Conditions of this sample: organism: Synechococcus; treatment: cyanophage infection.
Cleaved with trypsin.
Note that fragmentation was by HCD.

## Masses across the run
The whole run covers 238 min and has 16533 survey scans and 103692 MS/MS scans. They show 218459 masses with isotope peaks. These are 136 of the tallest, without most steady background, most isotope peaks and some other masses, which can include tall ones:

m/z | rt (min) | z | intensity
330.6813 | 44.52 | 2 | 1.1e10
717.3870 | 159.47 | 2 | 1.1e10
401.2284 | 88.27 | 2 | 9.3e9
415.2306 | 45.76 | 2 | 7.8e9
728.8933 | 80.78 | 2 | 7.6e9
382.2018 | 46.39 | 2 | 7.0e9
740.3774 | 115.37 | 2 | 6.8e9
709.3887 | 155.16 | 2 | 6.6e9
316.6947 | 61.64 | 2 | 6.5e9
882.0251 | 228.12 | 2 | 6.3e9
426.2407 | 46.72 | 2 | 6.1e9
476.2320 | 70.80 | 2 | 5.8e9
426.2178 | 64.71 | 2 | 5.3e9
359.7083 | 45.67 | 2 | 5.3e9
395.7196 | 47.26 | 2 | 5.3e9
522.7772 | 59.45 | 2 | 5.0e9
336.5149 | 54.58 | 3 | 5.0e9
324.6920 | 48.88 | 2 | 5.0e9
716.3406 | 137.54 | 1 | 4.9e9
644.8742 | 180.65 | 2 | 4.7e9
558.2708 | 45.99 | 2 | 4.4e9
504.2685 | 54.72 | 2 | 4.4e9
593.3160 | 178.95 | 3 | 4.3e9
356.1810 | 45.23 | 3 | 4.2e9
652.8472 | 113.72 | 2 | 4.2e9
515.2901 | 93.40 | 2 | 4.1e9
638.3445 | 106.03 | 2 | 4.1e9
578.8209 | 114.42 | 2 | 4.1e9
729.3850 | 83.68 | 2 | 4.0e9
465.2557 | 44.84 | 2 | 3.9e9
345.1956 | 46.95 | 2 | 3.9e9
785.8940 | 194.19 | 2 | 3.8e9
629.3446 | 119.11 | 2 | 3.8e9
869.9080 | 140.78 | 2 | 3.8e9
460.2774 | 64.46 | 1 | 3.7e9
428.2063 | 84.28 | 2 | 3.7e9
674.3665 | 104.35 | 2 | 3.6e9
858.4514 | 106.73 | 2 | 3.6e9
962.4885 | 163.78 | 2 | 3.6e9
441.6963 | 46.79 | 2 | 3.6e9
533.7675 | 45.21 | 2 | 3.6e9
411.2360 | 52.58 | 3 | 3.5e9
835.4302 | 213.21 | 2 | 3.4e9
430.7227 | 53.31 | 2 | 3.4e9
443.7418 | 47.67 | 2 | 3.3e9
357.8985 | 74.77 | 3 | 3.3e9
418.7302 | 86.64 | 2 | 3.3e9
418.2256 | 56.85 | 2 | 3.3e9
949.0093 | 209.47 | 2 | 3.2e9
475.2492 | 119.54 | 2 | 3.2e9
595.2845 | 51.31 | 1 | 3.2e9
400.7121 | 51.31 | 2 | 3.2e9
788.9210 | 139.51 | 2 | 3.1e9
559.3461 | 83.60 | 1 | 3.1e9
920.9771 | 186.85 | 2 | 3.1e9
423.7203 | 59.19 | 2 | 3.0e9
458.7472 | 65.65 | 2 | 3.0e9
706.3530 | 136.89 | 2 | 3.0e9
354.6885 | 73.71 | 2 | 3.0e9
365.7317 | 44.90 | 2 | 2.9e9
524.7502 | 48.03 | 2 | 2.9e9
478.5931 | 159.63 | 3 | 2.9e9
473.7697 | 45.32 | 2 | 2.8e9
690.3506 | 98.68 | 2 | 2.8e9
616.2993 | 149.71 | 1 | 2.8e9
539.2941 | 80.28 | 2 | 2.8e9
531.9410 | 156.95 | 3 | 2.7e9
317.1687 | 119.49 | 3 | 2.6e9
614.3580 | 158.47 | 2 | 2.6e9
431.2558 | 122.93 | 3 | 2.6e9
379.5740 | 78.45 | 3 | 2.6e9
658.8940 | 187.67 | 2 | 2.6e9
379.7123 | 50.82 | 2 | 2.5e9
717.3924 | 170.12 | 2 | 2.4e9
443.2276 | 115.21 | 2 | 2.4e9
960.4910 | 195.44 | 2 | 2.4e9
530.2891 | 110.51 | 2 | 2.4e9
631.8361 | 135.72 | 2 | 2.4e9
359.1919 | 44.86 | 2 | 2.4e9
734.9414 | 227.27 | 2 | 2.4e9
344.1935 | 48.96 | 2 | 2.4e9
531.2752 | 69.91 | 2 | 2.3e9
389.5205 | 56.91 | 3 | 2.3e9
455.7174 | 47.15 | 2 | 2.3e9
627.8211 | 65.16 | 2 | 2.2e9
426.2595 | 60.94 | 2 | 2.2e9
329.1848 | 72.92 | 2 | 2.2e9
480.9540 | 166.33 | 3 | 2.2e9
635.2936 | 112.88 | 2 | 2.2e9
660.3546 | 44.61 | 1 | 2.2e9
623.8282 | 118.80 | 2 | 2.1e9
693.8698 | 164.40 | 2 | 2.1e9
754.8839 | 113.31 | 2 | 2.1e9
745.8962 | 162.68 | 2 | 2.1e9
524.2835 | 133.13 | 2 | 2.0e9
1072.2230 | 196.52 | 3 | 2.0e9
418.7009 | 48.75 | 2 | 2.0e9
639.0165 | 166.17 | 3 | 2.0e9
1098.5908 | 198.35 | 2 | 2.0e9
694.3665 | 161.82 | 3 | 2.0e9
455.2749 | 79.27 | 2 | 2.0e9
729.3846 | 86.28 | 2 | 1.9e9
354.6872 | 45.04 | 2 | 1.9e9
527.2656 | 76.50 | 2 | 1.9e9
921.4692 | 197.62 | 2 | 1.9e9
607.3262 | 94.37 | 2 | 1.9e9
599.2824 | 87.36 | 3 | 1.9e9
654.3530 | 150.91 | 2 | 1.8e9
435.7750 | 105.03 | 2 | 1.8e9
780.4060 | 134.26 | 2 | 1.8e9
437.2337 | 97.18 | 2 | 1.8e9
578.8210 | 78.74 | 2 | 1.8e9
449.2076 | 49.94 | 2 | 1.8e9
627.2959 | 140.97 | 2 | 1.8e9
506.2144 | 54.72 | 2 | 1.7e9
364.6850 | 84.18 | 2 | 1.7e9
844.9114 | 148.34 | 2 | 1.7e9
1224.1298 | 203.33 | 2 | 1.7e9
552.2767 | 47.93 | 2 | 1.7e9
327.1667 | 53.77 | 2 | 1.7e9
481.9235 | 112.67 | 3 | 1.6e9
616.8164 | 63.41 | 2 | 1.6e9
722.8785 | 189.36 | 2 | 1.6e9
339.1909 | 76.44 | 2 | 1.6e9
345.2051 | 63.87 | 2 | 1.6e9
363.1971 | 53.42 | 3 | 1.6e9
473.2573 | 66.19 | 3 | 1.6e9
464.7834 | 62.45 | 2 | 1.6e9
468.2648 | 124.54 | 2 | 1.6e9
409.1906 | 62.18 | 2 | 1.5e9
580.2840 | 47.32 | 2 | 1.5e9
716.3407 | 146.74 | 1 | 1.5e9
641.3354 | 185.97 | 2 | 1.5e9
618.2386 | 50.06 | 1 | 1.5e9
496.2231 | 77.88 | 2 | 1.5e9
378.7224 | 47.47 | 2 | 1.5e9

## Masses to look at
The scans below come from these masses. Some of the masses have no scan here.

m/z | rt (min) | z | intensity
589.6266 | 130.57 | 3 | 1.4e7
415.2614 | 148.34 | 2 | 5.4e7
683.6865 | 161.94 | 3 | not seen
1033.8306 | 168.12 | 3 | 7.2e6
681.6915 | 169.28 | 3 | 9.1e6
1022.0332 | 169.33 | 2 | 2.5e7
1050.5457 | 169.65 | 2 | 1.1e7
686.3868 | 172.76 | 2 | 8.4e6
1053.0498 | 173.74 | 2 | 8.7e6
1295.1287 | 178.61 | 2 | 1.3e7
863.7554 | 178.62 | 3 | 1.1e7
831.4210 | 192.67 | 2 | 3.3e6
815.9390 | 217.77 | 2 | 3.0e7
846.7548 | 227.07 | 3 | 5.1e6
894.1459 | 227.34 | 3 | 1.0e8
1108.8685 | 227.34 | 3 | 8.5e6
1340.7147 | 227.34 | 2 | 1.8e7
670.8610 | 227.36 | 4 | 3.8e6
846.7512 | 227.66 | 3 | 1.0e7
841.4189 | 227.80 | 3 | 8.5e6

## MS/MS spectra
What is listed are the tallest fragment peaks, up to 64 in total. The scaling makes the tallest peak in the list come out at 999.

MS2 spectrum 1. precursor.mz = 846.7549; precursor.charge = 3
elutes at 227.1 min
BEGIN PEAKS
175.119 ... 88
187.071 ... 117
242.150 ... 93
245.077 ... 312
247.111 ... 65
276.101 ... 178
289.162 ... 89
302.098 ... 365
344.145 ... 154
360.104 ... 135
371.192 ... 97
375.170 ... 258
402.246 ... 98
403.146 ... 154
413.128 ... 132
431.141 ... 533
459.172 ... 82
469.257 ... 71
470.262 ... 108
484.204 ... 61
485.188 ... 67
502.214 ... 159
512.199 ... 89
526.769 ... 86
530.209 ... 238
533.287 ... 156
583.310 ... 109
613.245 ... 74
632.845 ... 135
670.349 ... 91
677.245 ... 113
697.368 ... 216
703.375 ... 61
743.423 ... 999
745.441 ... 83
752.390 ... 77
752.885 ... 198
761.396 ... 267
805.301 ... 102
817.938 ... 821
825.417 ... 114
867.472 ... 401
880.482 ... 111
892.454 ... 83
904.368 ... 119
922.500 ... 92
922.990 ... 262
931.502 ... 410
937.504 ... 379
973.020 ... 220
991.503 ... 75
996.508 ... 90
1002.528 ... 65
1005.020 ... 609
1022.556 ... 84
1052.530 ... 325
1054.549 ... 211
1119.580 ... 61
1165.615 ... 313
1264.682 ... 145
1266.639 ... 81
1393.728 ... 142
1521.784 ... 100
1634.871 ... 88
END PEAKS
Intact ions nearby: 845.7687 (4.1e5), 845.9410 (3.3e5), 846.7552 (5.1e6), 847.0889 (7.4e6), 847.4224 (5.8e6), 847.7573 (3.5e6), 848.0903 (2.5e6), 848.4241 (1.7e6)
Assigned peaks: 175.119 (y1), 187.071 (b2), 242.150 (LQ internal), 245.077 (DE internal), 247.111 (VM(ox) internal), 276.101 (M(ox)Q internal), 289.162 (y2), 302.098 (b3), 344.145 (DEV internal), 360.104 (DDE internal), 371.192 (LQE internal), 375.170 (VM(ox)Q internal), 402.246 (y3), 403.146 (a4), 413.128 (b4-H2O), 431.141 (b4), 459.172 (DDEV internal), 469.257 (y8++), 470.262 (VLQE internal), 502.214 (a5), 512.199 (b5-H2O), 526.769 (y9++), 530.209 (b5), 533.287 (y4), 583.310 (y10++), 613.245 (b6-CH4SO), 632.845 (y11++), 677.245 (b6), 697.368 (y12++), 743.423 (y6), 752.390 (y13-H2O++), 752.885 (y13-NH3++), 761.396 (y13++), 805.301 (b7), 817.938 (y14++), 825.417 (precursor-CH4SO+++), 867.472 (y15++), 880.482 (y7), 904.368 (b8), 922.500 (y16-H2O++), 922.990 (y16-NH3++), 931.502 (y16++), 937.504 (y8), 973.020 (y17-CH4SO++), 996.508 (y17-NH3++), 1005.020 (y17++), 1022.556 (y18-CH4SO++), 1052.530 (y9), 1054.549 (y18++), 1165.615 (y10), 1264.682 (y11), 1393.728 (y12), 1521.784 (y13), 1634.871 (y14)
Proposed peptides:
* ADDEVM(ox)QVLQEVIDGHPIMLNR | 99%

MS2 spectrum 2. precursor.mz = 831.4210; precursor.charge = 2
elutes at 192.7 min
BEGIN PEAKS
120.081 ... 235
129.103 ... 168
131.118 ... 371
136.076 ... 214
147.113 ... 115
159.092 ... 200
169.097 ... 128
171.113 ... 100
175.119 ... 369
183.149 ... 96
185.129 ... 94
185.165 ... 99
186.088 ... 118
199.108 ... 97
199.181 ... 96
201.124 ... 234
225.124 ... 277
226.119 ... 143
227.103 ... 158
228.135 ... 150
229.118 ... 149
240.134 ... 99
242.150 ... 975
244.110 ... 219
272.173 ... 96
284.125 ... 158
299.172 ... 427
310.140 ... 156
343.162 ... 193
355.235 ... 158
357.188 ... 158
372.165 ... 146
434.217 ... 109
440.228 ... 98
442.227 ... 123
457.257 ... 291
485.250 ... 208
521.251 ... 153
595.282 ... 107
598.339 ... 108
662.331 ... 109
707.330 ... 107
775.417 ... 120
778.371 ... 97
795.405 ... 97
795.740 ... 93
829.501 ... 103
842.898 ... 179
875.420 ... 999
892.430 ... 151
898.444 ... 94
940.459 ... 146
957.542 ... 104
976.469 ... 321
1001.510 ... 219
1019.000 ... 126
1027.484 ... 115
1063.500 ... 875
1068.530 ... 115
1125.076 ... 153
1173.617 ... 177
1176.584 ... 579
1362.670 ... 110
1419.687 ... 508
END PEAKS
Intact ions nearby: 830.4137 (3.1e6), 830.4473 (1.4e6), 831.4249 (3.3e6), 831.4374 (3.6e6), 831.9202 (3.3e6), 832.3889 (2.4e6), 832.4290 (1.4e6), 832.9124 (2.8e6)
Assigned peaks: -
Proposed peptides: no reliable match

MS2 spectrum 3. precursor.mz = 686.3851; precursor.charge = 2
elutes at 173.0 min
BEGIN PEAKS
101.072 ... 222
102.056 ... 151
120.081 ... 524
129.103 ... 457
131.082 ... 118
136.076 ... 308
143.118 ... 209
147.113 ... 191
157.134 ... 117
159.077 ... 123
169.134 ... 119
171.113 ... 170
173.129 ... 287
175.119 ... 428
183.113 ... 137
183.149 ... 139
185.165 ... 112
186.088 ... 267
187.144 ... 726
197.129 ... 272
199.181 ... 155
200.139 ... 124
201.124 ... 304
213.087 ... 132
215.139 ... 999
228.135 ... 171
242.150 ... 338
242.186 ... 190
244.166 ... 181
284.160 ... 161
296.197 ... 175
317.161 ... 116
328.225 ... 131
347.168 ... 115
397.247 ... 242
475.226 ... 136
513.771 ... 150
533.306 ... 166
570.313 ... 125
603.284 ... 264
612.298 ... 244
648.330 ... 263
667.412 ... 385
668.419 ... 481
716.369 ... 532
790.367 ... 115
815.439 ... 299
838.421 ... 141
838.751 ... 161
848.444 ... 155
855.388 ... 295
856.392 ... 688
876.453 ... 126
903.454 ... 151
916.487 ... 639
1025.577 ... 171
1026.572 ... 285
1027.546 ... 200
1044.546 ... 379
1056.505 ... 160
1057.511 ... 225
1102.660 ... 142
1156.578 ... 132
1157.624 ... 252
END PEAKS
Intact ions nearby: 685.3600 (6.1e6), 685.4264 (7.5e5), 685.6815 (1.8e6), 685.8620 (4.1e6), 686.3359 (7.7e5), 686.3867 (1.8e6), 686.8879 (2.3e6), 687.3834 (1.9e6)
Assigned peaks: 101.072 (immonium Q), 175.119 (y1), 187.144 (a2), 197.129 (b2-H2O), 215.139 (b2), 328.225 (b3), 347.168 (y3), 475.226 (y4), 513.771 (y9-H2O++), 570.313 (y10-H2O++), 603.284 (y5), 716.369 (y6), 815.439 (y7), 916.487 (y8), 1044.546 (y9), 1157.624 (y10)
Proposed peptides:
* TLLQTVLQQGDR | 99%

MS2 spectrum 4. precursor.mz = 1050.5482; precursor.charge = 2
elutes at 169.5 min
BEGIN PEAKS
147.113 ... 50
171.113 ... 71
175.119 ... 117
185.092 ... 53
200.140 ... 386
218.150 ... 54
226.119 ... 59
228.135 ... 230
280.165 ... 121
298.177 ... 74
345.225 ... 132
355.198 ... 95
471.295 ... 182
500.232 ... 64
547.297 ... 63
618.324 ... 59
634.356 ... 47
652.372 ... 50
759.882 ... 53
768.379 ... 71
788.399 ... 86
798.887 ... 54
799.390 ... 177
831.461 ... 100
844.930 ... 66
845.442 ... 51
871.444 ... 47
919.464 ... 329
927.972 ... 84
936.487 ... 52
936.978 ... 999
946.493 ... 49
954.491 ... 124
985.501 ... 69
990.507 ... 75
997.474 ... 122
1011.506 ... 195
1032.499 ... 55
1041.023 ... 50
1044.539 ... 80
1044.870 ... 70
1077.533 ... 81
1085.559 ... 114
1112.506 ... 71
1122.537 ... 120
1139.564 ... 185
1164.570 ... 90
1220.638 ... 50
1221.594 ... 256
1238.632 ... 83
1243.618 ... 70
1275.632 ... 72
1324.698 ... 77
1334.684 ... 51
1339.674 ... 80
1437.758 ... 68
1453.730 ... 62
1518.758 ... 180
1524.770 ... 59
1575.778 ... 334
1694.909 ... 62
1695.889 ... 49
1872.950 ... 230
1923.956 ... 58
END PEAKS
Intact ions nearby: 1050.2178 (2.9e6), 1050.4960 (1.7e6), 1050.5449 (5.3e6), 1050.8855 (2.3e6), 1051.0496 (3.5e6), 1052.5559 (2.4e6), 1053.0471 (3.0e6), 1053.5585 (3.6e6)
Assigned peaks: 171.113 (IG internal), 175.119 (y1), 185.092 (PS internal), 200.140 (a2), 226.119 (APG internal), 228.135 (b2), 280.165 (PSI-H2O internal), 298.177 (PSI internal), 345.225 (y3), 355.198 (PSIG internal), 618.324 (y6), 759.882 (y16++), 788.399 (y17++), 844.930 (y18++), 919.464 (y9), 927.972 (y20-H2O++), 936.978 (y20++), 990.507 (y10), 1077.533 (y11), 1164.570 (y12), 1221.594 (y13), 1334.684 (y14), 1518.758 (y16), 1575.778 (y17), 1872.950 (y20)
Proposed peptides:
* (cam)-AVPSIGPSLGSSAPGFGTDGIR | 35%
* none of these | 65%

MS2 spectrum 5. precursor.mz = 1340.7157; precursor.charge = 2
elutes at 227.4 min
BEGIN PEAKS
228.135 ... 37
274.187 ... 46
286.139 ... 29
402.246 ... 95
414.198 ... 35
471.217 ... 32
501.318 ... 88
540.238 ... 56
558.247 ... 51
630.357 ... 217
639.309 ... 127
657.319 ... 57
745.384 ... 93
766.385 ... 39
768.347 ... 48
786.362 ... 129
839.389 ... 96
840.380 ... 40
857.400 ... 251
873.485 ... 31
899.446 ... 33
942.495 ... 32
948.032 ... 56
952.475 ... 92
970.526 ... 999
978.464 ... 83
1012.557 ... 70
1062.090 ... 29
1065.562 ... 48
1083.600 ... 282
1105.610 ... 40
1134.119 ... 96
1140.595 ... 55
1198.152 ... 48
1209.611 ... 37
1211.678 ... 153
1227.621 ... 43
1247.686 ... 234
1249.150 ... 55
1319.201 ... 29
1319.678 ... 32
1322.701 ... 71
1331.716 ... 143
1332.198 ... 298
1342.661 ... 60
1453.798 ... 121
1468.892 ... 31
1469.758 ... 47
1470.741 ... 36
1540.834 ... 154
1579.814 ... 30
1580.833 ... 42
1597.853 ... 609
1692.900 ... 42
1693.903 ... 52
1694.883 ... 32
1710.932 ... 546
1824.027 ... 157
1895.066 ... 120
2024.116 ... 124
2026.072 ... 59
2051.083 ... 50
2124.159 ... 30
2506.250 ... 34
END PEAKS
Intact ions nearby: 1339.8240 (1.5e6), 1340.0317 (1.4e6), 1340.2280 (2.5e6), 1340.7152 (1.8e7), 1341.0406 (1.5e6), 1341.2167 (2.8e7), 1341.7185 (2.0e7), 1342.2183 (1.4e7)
Assigned peaks: 228.135 (VQ internal), 274.187 (y2), 286.139 (b3), 402.246 (y3), 414.198 (b4), 471.217 (b5), 501.318 (y4), 540.238 (b6-H2O), 558.247 (b6), 630.357 (y5), 639.309 (b7-H2O), 657.319 (b7), 745.384 (y6), 768.347 (b8-H2O), 786.362 (b8), 839.389 (b9-H2O), 840.380 (b9-NH3), 857.400 (b9), 873.485 (y7), 948.032 (y17++), 952.475 (b10-H2O), 970.526 (y8), 1012.557 (y18++), 1062.090 (y19++), 1065.562 (b11-H2O), 1083.600 (y9), 1105.610 (y20++), 1134.119 (y21++), 1140.595 (b12), 1198.152 (y22++), 1209.611 (b13-H2O), 1211.678 (y10), 1227.621 (b13), 1247.686 (y23++), 1322.701 (b14-H2O), 1331.716 (precursor-H2O++), 1332.198 (precursor-NH3++), 1453.798 (y12), 1469.758 (b15), 1540.834 (y13), 1579.814 (b16-H2O), 1580.833 (y14-NH3), 1597.853 (y14), 1692.900 (b17-H2O), 1693.903 (y15-NH3), 1710.932 (y15), 1824.027 (y16), 1895.066 (y17), 2024.116 (y18), 2051.083 (b20)
Proposed peptides:
* ADVQGSVEAILGSLEQLPKDEVQVR | 99%

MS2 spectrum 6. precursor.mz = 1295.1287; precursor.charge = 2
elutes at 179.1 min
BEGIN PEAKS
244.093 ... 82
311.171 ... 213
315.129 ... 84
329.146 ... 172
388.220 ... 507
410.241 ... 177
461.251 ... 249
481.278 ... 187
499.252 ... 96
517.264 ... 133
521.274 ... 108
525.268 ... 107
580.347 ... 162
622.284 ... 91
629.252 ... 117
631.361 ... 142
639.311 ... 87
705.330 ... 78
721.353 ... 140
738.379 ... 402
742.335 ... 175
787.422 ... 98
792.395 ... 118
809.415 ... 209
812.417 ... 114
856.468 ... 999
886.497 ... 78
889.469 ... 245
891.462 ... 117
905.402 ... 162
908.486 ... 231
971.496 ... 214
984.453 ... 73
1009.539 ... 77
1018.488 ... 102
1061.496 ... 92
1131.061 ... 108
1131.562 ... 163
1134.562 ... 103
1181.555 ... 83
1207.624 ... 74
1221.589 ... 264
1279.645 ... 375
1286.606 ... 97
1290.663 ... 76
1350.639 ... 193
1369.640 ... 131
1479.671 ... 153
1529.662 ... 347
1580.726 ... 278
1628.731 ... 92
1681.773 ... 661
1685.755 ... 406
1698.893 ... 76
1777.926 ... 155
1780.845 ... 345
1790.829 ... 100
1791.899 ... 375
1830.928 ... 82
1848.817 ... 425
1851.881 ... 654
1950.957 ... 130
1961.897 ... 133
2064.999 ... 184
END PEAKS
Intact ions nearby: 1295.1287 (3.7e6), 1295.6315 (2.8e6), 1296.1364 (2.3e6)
Assigned peaks: 311.171 (PVN internal), 329.146 (b3), 410.241 (PVNV internal), 461.251 (y3), 481.278 (PVNVA internal), 525.268 (b5), 580.347 (PVNVAV internal), 622.284 (b6-NH3), 631.361 (y5), 639.311 (b6), 721.353 (b7-NH3), 738.379 (b7), 792.395 (b8-NH3), 809.415 (b8), 856.468 (y7), 891.462 (b9-NH3), 908.486 (b9), 971.496 (y8), 1009.539 (b10), 1131.061 (y20++), 1131.562 (y20++ isotope), 1134.562 (y9), 1221.589 (y10), 1286.606 (precursor-NH3++), 1350.639 (y11), 1479.671 (y12), 1580.726 (y13), 1681.773 (y14), 1780.845 (y15), 1851.881 (y16), 1950.957 (y17), 2064.999 (y18)
Proposed peptides:
* AEQPVNVAVTTEESYDPQGLWQK | 99%

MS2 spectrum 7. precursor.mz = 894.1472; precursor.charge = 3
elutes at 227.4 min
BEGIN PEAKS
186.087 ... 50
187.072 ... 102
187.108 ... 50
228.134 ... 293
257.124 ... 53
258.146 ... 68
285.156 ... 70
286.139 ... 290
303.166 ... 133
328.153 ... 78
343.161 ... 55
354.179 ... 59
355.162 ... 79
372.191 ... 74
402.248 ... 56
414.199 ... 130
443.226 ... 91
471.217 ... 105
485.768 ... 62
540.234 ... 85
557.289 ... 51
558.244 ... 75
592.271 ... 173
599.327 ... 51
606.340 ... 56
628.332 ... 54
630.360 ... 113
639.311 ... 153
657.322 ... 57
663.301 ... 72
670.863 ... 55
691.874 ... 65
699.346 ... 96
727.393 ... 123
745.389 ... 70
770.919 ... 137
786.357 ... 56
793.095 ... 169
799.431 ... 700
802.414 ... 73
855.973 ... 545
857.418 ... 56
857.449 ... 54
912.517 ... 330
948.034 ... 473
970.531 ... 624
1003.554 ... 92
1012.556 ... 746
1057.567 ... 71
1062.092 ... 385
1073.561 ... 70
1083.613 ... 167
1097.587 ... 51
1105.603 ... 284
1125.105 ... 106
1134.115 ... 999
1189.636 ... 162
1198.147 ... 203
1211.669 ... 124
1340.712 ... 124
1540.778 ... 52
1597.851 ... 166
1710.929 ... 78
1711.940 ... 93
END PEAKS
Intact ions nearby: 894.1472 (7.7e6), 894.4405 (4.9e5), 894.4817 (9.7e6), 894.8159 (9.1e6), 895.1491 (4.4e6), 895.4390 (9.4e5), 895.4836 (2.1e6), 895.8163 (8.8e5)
Same neutral mass as scan 5, in a different charge state and at about the same time. The peaks in common include that scan's y14, y15, y17++, y18++, y19++, y20++, y21++ and y22++.
Assigned peaks: 186.087 (QG internal), 187.072 (b2), 187.108 (SV internal), 228.134 (VQ internal), 258.146 (a3), 285.156 (VQG internal), 286.139 (b3), 343.161 (DVQ internal), 402.248 (y3), 414.199 (b4), 443.226 (a5), 471.217 (b5), 485.768 (y8++), 540.234 (b6-H2O), 558.244 (b6), 606.340 (y10++), 630.360 (y5), 639.311 (b7-H2O), 657.322 (b7), 670.863 (y11++), 727.393 (y12++), 745.389 (y6), 770.919 (y13++), 786.357 (b8), 799.431 (y14++), 855.973 (y15++), 912.517 (y16++), 948.034 (y17++), 970.531 (y8), 1003.554 (y18-H2O++), 1012.556 (y18++), 1062.092 (y19++), 1083.613 (y9), 1105.603 (y20++), 1125.105 (y21-H2O++), 1134.115 (y21++), 1189.636 (y22-NH3++), 1198.147 (y22++), 1211.669 (y10), 1340.712 (b14), 1597.851 (y14), 1710.929 (y15), 1711.940 (y15 isotope)
Proposed peptides:
* ADVQGSVEAILGSLEQLPKDEVQVR | 99%

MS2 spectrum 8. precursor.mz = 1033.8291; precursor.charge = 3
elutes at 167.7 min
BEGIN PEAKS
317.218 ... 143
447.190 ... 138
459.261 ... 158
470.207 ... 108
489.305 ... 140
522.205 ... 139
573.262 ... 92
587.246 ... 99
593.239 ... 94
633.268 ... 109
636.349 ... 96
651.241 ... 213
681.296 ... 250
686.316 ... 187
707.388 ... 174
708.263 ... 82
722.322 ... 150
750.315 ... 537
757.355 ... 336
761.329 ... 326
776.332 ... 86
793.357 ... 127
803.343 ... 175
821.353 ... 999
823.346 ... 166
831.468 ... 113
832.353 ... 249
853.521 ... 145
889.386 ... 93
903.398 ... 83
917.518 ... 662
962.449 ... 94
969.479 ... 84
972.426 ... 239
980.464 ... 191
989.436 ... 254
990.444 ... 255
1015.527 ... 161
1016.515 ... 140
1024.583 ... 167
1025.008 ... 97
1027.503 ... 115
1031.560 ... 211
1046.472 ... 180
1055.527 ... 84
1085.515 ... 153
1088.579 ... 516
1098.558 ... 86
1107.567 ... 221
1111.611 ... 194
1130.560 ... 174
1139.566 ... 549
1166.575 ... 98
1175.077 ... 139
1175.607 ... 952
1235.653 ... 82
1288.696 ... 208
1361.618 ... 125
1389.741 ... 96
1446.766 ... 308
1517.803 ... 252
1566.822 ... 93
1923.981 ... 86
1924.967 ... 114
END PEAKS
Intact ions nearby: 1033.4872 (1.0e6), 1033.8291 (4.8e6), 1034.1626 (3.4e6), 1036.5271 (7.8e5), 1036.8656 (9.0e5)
Assigned peaks: -
Proposed peptides: no reliable match

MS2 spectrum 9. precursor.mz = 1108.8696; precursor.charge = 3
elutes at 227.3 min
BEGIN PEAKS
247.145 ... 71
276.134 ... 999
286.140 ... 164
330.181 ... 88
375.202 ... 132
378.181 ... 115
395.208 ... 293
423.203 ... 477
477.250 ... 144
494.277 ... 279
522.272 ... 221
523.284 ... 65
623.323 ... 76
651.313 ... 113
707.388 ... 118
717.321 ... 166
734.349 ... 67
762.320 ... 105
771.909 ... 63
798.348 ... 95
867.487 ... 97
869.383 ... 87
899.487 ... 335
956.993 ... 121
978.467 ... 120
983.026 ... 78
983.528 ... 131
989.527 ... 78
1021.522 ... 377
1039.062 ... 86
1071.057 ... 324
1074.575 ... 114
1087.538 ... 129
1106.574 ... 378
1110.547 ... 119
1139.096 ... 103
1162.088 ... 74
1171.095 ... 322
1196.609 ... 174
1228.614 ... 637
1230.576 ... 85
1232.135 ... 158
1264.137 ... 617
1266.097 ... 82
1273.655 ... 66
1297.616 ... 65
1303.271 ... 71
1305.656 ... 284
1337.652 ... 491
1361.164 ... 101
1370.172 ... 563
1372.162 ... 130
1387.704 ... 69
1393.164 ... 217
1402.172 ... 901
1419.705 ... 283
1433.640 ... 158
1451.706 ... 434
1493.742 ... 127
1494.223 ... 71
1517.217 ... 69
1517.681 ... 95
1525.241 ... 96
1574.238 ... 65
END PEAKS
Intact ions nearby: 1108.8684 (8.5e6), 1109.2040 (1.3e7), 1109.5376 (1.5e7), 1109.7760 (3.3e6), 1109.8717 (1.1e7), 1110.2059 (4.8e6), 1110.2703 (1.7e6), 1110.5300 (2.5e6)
Assigned peaks: 247.145 (FV internal), 276.134 (b3), 395.208 (a4), 423.203 (b4), 494.277 (y8++), 522.272 (b5), 623.323 (a6), 651.313 (b6), 707.388 (y13++), 734.349 (b7-CH4SO), 771.909 (y14++), 798.348 (b7), 867.487 (y17-CH4SO++), 869.383 (b8), 899.487 (y17++), 956.993 (y18++), 989.527 (y19-CH4SO++), 1021.522 (y19++), 1039.062 (y20-CH4SO++), 1071.057 (y20++), 1074.575 (y21-CH4SO++), 1087.538 (precursor-CH4SO+++), 1106.574 (y21++), 1139.096 (y22-CH4SO++), 1162.088 (y22-H2O++), 1171.095 (y22++), 1196.609 (y23-CH4SO++), 1228.614 (y23++), 1232.135 (y24-CH4SO++), 1264.137 (y24++), 1337.652 (y25++), 1370.172 (y26-CH4SO++), 1393.164 (y26-H2O++), 1402.172 (y26++), 1419.705 (y27-CH4SO++), 1451.706 (y27++), 1525.241 (y28++)
Proposed peptides:
* GFAFVEM(ox)ADEAVEDAAIEGLQGAELM(ox)GRPLR | 99%

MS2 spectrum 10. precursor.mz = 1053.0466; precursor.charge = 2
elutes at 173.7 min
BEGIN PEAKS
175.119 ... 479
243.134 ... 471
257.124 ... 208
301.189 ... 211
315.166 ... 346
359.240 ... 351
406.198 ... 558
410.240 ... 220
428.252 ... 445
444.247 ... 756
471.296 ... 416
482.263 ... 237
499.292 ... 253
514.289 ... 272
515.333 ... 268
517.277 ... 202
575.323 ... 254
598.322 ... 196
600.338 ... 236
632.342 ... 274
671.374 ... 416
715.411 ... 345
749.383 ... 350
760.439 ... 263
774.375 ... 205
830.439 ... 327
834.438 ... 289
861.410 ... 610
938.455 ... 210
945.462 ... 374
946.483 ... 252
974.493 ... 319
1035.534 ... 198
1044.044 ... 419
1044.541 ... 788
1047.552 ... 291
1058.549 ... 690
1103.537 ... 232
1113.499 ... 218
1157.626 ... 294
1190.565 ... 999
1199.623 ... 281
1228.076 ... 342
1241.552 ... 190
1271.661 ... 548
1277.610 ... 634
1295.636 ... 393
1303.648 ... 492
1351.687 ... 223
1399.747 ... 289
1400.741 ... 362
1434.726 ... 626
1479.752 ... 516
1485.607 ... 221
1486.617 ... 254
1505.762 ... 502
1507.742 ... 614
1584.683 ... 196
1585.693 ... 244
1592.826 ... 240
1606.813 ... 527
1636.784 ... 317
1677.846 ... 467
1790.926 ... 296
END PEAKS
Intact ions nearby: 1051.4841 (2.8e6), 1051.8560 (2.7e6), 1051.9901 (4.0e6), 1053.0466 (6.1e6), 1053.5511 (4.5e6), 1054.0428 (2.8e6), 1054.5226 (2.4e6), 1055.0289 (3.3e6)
Assigned peaks: 175.119 (y1), 243.134 (EI internal), 315.166 (b2), 359.240 (y3), 410.240 (b3-H2O), 428.252 (b3), 471.296 (a4), 482.263 (b4-NH3), 499.292 (b4), 515.333 (y5), 600.338 (b5), 671.374 (b6), 715.411 (y7), 830.439 (y8), 834.438 (b7), 945.462 (y9), 1044.044 (precursor-H2O++), 1044.541 (precursor-NH3++), 1047.552 (b9), 1058.549 (y10), 1157.626 (y11), 1271.661 (y12), 1434.726 (y13), 1505.762 (y14), 1606.813 (y15), 1677.846 (y16), 1790.926 (y17)
Proposed peptides:
* (cam)-KEIATAYNVLDDAEGVALR | 65%
* K(cam)EIATAYNVLDDAEGVALR | 5%
* none of these | 30%

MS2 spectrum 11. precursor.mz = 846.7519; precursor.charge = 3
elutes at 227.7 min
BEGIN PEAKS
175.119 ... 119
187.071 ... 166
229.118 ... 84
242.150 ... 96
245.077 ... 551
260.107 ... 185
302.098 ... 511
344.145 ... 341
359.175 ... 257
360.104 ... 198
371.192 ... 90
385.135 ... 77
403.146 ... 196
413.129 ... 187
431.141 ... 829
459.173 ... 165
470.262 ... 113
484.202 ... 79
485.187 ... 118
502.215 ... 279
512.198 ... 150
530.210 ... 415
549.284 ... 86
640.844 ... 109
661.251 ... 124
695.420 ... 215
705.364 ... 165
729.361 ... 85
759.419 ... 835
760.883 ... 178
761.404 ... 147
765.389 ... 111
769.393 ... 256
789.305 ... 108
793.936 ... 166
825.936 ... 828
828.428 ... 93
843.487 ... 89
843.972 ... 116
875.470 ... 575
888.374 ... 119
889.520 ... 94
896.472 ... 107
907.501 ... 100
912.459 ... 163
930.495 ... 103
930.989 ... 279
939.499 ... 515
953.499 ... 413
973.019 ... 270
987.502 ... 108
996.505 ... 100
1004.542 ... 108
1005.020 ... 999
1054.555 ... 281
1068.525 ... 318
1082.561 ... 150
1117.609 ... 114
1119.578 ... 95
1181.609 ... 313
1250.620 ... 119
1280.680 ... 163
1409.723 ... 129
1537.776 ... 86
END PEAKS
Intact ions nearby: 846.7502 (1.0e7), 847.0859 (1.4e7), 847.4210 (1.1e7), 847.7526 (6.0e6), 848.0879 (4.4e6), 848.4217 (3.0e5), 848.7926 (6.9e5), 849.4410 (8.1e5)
Same precursor as scan 1. A modification may sit on another residue here, which would move the fragments between the two sites. The peaks in common include scan 1's b2, b3, b4, b5, y1, y17++ and y18++.
Assigned peaks: 175.119 (y1), 187.071 (b2), 229.118 (EV internal), 242.150 (LQ internal), 245.077 (DE internal), 260.107 (MQ internal), 302.098 (b3), 344.145 (DEV internal), 359.175 (VMQ internal), 360.104 (DDE internal), 371.192 (LQE internal), 403.146 (a4), 413.129 (b4-H2O), 431.141 (b4), 459.173 (DDEV internal), 470.262 (VLQE internal), 502.215 (a5), 512.198 (b5-H2O), 530.210 (b5), 549.284 (y4), 640.844 (y11++), 661.251 (b6), 695.420 (y6-CH4SO), 705.364 (y12++), 759.419 (y6), 760.883 (y13-NH3++), 769.393 (y13++), 789.305 (b7), 793.936 (y14-CH4SO++), 825.936 (y14++), 875.470 (y15++), 888.374 (b8), 896.472 (y7), 907.501 (y16-CH4SO++), 930.495 (y16-H2O++), 930.989 (y16-NH3++), 939.499 (y16++), 953.499 (y8), 973.019 (y17-CH4SO++), 996.505 (y17-NH3++), 1005.020 (y17++), 1054.555 (y18++), 1068.525 (y9), 1117.609 (y10-CH4SO), 1181.609 (y10), 1280.680 (y11), 1409.723 (y12), 1537.776 (y13)
Proposed peptides:
* ADDEVMQVLQEVIDGHPIM(ox)LNR | 99%

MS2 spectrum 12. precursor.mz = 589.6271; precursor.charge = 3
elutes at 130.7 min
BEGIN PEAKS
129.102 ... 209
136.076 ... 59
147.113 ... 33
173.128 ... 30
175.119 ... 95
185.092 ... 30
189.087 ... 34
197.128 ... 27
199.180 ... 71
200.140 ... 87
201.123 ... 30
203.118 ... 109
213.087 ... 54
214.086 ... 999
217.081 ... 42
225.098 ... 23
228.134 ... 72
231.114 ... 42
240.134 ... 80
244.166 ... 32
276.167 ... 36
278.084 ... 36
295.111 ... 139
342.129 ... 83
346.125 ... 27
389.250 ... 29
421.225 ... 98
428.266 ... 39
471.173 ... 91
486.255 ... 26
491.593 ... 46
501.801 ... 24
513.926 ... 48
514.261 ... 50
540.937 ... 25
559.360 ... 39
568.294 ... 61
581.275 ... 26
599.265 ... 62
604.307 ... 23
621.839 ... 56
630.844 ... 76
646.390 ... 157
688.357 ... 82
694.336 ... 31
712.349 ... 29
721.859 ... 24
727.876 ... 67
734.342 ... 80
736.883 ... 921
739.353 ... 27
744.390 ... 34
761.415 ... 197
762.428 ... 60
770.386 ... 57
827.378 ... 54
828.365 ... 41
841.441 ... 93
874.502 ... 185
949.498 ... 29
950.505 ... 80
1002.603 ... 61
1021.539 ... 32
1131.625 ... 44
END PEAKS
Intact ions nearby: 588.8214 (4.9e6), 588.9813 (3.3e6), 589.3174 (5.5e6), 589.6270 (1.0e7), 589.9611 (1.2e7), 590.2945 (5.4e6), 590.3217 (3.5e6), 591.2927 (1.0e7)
Assigned peaks: 175.119 (y1), 231.114 (b2-CH4SO), 276.167 (y2), 295.111 (b2), 342.129 (PDE internal), 389.250 (y3), 471.173 (PDEE internal), 486.255 (EKLD internal), 491.593 (y13+++), 501.801 (y9++), 559.360 (y5), 568.294 (precursor-CH4SO+++), 599.265 (PDEEK internal), 621.839 (y11-H2O++), 630.844 (y11++), 646.390 (y6), 688.357 (y12++), 712.349 (PDEEKL internal), 727.876 (y13-H2O++), 736.883 (y13++), 744.390 (y7-NH3), 761.415 (y7), 874.502 (y8), 1002.603 (y9)
Proposed peptides:
* FM(ox)PDEEKLDSGLITR | 99%

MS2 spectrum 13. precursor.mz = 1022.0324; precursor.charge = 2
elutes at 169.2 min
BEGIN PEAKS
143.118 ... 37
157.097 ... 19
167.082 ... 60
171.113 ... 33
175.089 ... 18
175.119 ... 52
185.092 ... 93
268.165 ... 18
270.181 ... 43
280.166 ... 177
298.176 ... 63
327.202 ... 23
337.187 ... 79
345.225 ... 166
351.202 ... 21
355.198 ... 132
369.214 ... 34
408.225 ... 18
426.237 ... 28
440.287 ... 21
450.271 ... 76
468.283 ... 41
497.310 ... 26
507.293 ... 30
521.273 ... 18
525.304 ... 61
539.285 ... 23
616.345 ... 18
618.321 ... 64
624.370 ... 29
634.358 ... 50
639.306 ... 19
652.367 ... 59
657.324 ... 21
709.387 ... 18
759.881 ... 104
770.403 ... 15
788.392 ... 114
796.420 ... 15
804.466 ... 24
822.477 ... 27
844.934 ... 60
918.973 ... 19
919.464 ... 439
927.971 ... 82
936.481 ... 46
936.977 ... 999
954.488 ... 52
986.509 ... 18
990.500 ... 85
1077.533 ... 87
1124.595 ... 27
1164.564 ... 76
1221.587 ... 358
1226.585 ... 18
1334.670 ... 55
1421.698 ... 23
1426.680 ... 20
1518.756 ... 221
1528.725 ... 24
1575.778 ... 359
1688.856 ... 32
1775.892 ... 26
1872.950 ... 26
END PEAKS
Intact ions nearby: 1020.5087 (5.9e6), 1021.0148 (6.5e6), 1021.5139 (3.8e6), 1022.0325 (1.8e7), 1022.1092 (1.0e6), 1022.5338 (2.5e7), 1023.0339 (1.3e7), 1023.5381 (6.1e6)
Assigned peaks: 143.118 (a2), 157.097 (PS-CO internal), 167.082 (PS-H2O internal), 171.113 (b2), 175.119 (y1), 185.092 (PS internal), 268.165 (b3), 280.166 (PSI-H2O internal), 298.176 (PSI internal), 327.202 (a4), 337.187 (b4-H2O), 345.225 (y3), 355.198 (b4), 440.287 (a5), 450.271 (b5-H2O), 468.283 (b5), 497.310 (a6), 507.293 (b6-H2O), 525.304 (b6), 539.285 (PSIGPS internal), 618.321 (y6), 709.387 (b8), 759.881 (y16++), 788.392 (y17++), 804.466 (b9-H2O), 822.477 (b9), 844.934 (y18++), 919.464 (y9), 927.971 (y20-H2O++), 936.977 (y20++), 986.509 (y21++), 990.500 (y10), 1077.533 (y11), 1124.595 (b13), 1164.564 (y12), 1221.587 (y13), 1334.670 (y14), 1421.698 (y15), 1518.756 (y16), 1575.778 (y17), 1688.856 (y18), 1775.892 (y19), 1872.950 (y20)
Proposed peptides:
* AVPSIGPSLGSSAPGFGTDGIR | 99%

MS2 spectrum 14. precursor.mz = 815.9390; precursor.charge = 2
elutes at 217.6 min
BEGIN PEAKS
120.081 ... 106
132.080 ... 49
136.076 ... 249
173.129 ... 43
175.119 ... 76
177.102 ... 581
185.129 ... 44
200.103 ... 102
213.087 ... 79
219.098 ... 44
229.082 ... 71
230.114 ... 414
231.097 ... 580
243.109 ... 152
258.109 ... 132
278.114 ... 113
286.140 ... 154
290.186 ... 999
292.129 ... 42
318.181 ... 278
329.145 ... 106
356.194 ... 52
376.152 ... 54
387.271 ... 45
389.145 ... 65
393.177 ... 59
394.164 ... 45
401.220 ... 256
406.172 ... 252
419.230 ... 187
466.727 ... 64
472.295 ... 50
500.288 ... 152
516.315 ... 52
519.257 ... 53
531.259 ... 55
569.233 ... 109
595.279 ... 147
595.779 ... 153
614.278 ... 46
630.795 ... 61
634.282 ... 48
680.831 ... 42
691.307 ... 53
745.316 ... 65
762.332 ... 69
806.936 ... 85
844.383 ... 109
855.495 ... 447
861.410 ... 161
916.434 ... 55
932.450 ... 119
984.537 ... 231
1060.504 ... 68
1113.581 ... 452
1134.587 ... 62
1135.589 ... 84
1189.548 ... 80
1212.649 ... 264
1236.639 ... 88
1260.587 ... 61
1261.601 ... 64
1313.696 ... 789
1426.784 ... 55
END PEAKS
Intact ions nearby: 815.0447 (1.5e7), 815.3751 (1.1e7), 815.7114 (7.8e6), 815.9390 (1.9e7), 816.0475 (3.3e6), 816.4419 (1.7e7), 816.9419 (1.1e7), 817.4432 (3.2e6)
Assigned peaks: 120.081 (immonium F), 175.119 (y1), 177.102 (a1), 290.186 (a2), 318.181 (b2), 387.271 (y3), 401.220 (b3-H2O), 419.230 (b3), 500.288 (b4-H2O), 516.315 (y4), 806.936 (precursor-H2O++), 855.495 (y7), 984.537 (y8), 1113.581 (y9), 1212.649 (y10), 1313.696 (y11), 1426.784 (y12)
Proposed peptides:
* (cam)-FLTVEEPLEEVLR | 85%
* none of these | 15%

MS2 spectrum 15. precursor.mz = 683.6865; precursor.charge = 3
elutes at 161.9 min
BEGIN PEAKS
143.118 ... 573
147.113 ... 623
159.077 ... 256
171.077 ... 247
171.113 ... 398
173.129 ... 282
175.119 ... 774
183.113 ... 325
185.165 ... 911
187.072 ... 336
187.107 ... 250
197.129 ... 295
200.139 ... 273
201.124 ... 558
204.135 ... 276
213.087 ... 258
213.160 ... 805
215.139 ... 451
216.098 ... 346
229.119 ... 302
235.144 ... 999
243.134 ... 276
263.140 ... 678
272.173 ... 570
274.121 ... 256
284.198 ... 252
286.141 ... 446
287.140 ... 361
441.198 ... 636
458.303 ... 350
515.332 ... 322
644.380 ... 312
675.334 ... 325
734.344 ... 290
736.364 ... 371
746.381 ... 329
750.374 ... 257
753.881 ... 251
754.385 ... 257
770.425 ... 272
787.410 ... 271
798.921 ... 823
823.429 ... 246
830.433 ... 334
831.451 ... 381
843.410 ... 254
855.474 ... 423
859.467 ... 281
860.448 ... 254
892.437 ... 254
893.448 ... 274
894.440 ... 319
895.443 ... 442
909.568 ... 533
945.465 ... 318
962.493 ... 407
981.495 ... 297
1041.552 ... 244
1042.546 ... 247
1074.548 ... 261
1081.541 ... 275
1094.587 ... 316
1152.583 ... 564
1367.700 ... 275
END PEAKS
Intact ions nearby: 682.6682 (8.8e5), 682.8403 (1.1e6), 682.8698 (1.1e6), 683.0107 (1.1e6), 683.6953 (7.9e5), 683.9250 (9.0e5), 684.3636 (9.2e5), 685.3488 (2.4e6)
Assigned peaks: 175.119 (y1), 458.303 (y4), 515.332 (y5), 644.380 (y6), 753.881 (y14++), 754.385 (y14++ isotope), 830.433 (y8), 892.437 (b8), 893.448 (b8 isotope), 945.465 (y9)
Proposed peptides:
* KEIATAYN(deam)VLDDAEGVALR | 70%
* none of these | 30%

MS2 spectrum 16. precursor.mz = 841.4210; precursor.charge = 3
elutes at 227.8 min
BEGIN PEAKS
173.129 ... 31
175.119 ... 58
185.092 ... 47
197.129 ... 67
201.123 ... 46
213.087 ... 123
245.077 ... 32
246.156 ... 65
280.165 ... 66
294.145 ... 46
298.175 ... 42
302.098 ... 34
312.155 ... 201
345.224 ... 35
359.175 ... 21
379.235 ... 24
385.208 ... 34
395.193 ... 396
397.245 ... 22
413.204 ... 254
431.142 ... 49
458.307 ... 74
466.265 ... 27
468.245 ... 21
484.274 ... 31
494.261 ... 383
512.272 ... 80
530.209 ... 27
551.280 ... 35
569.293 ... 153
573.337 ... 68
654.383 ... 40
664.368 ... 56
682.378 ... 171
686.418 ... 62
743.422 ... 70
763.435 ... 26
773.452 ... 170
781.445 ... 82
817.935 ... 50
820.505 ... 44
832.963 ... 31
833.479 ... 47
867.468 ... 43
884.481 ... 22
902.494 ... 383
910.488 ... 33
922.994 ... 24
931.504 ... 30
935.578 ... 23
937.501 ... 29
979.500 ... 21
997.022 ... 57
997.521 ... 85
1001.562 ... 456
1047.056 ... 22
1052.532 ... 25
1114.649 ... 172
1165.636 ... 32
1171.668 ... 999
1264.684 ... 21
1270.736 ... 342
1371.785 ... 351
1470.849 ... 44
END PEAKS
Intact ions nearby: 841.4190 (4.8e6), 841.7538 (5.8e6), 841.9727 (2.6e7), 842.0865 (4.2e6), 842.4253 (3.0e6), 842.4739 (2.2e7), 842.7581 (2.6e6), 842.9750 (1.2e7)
Against scan 11, this peptide measures about 15.99 Da lighter. The peaks in common include that scan's b3, b4, b5 and y1. Moved by the same mass, divided by the ion's charge: that scan's y6 to 743.422, y8 to 937.501, y9 to 1052.532, y11 to 1264.684, y14++ to 817.935.
Assigned peaks: 175.119 (y1), 302.098 (b3), 431.142 (b4), 530.209 (b5), 743.422 (y6), 817.935 (y14++), 867.468 (y15++), 922.994 (y16-NH3++), 931.504 (y16++), 937.501 (y8), 997.022 (y17++), 1052.532 (y9), 1264.684 (y11)
Proposed peptides:
* ADDEVMQVLQEVIDGHPIMLNR | 90%
Likely interfering peptide: DPVTVGLVESLDLVAR/2 at m/z 841.97, with 213.087 (b2), 246.156 (y2), 312.155 (b3), 345.224 (y3), 413.204 (b4), 458.307 (y4), 512.272 (b5), 569.293 (b6), 573.337 (y5), 682.378 (b7), 686.418 (y6), 773.452 (y7), 781.445 (b8), 902.494 (y8), 910.488 (b9), 997.521 (b10), 1001.562 (y9), 1114.649 (y10), 1171.668 (y11), 1270.736 (y12), 1371.785 (y13), 1470.849 (y14)

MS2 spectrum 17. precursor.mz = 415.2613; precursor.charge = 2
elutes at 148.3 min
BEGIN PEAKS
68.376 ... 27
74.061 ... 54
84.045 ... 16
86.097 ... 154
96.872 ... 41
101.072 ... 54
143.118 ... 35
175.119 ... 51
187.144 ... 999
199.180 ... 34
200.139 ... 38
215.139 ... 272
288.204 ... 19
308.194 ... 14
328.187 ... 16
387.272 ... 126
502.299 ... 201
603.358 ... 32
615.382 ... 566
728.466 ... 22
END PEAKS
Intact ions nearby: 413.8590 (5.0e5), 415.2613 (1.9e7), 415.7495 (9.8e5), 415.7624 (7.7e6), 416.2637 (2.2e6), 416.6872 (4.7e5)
Assigned peaks: 74.061 (a1), 86.097 (immonium L/I), 175.119 (y1), 187.144 (a2), 215.139 (b2), 288.204 (y2), 308.194 (y5++), 328.187 (LDV internal), 387.272 (y3), 502.299 (y4), 615.382 (y5), 728.466 (y6)
Proposed peptides:
* TLLDVIR | 99%

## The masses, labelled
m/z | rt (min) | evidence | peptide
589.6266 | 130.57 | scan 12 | FM(ox)PDEEKLDSGLITR
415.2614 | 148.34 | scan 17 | TLLDVIR
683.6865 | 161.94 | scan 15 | KEIATAYN(deam)VLDDAEGVALR (uncertain)
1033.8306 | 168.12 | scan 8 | not assigned
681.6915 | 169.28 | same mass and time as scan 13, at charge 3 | AVPSIGPSLGSSAPGFGTDGIR
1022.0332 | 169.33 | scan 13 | AVPSIGPSLGSSAPGFGTDGIR
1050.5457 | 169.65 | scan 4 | (cam)-AVPSIGPSLGSSAPGFGTDGIR (only a guess)
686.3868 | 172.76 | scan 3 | TLLQTVLQQGDR
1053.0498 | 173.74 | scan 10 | (cam)-KEIATAYNVLDDAEGVALR (uncertain)
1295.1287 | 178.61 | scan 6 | AEQPVNVAVTTEESYDPQGLWQK
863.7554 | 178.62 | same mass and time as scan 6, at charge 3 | AEQPVNVAVTTEESYDPQGLWQK
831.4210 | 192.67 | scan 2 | not assigned
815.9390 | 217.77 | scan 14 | (cam)-FLTVEEPLEEVLR
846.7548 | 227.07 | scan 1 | ADDEVM(ox)QVLQEVIDGHPIMLNR
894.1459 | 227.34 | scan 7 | ADVQGSVEAILGSLEQLPKDEVQVR
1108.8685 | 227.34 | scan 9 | GFAFVEM(ox)ADEAVEDAAIEGLQGAELM(ox)GRPLR
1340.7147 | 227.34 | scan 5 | ADVQGSVEAILGSLEQLPKDEVQVR
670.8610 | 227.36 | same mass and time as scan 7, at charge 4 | ADVQGSVEAILGSLEQLPKDEVQVR
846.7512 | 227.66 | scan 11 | ADDEVMQVLQEVIDGHPIM(ox)LNR
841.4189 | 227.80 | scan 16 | ADDEVMQVLQEVIDGHPIMLNR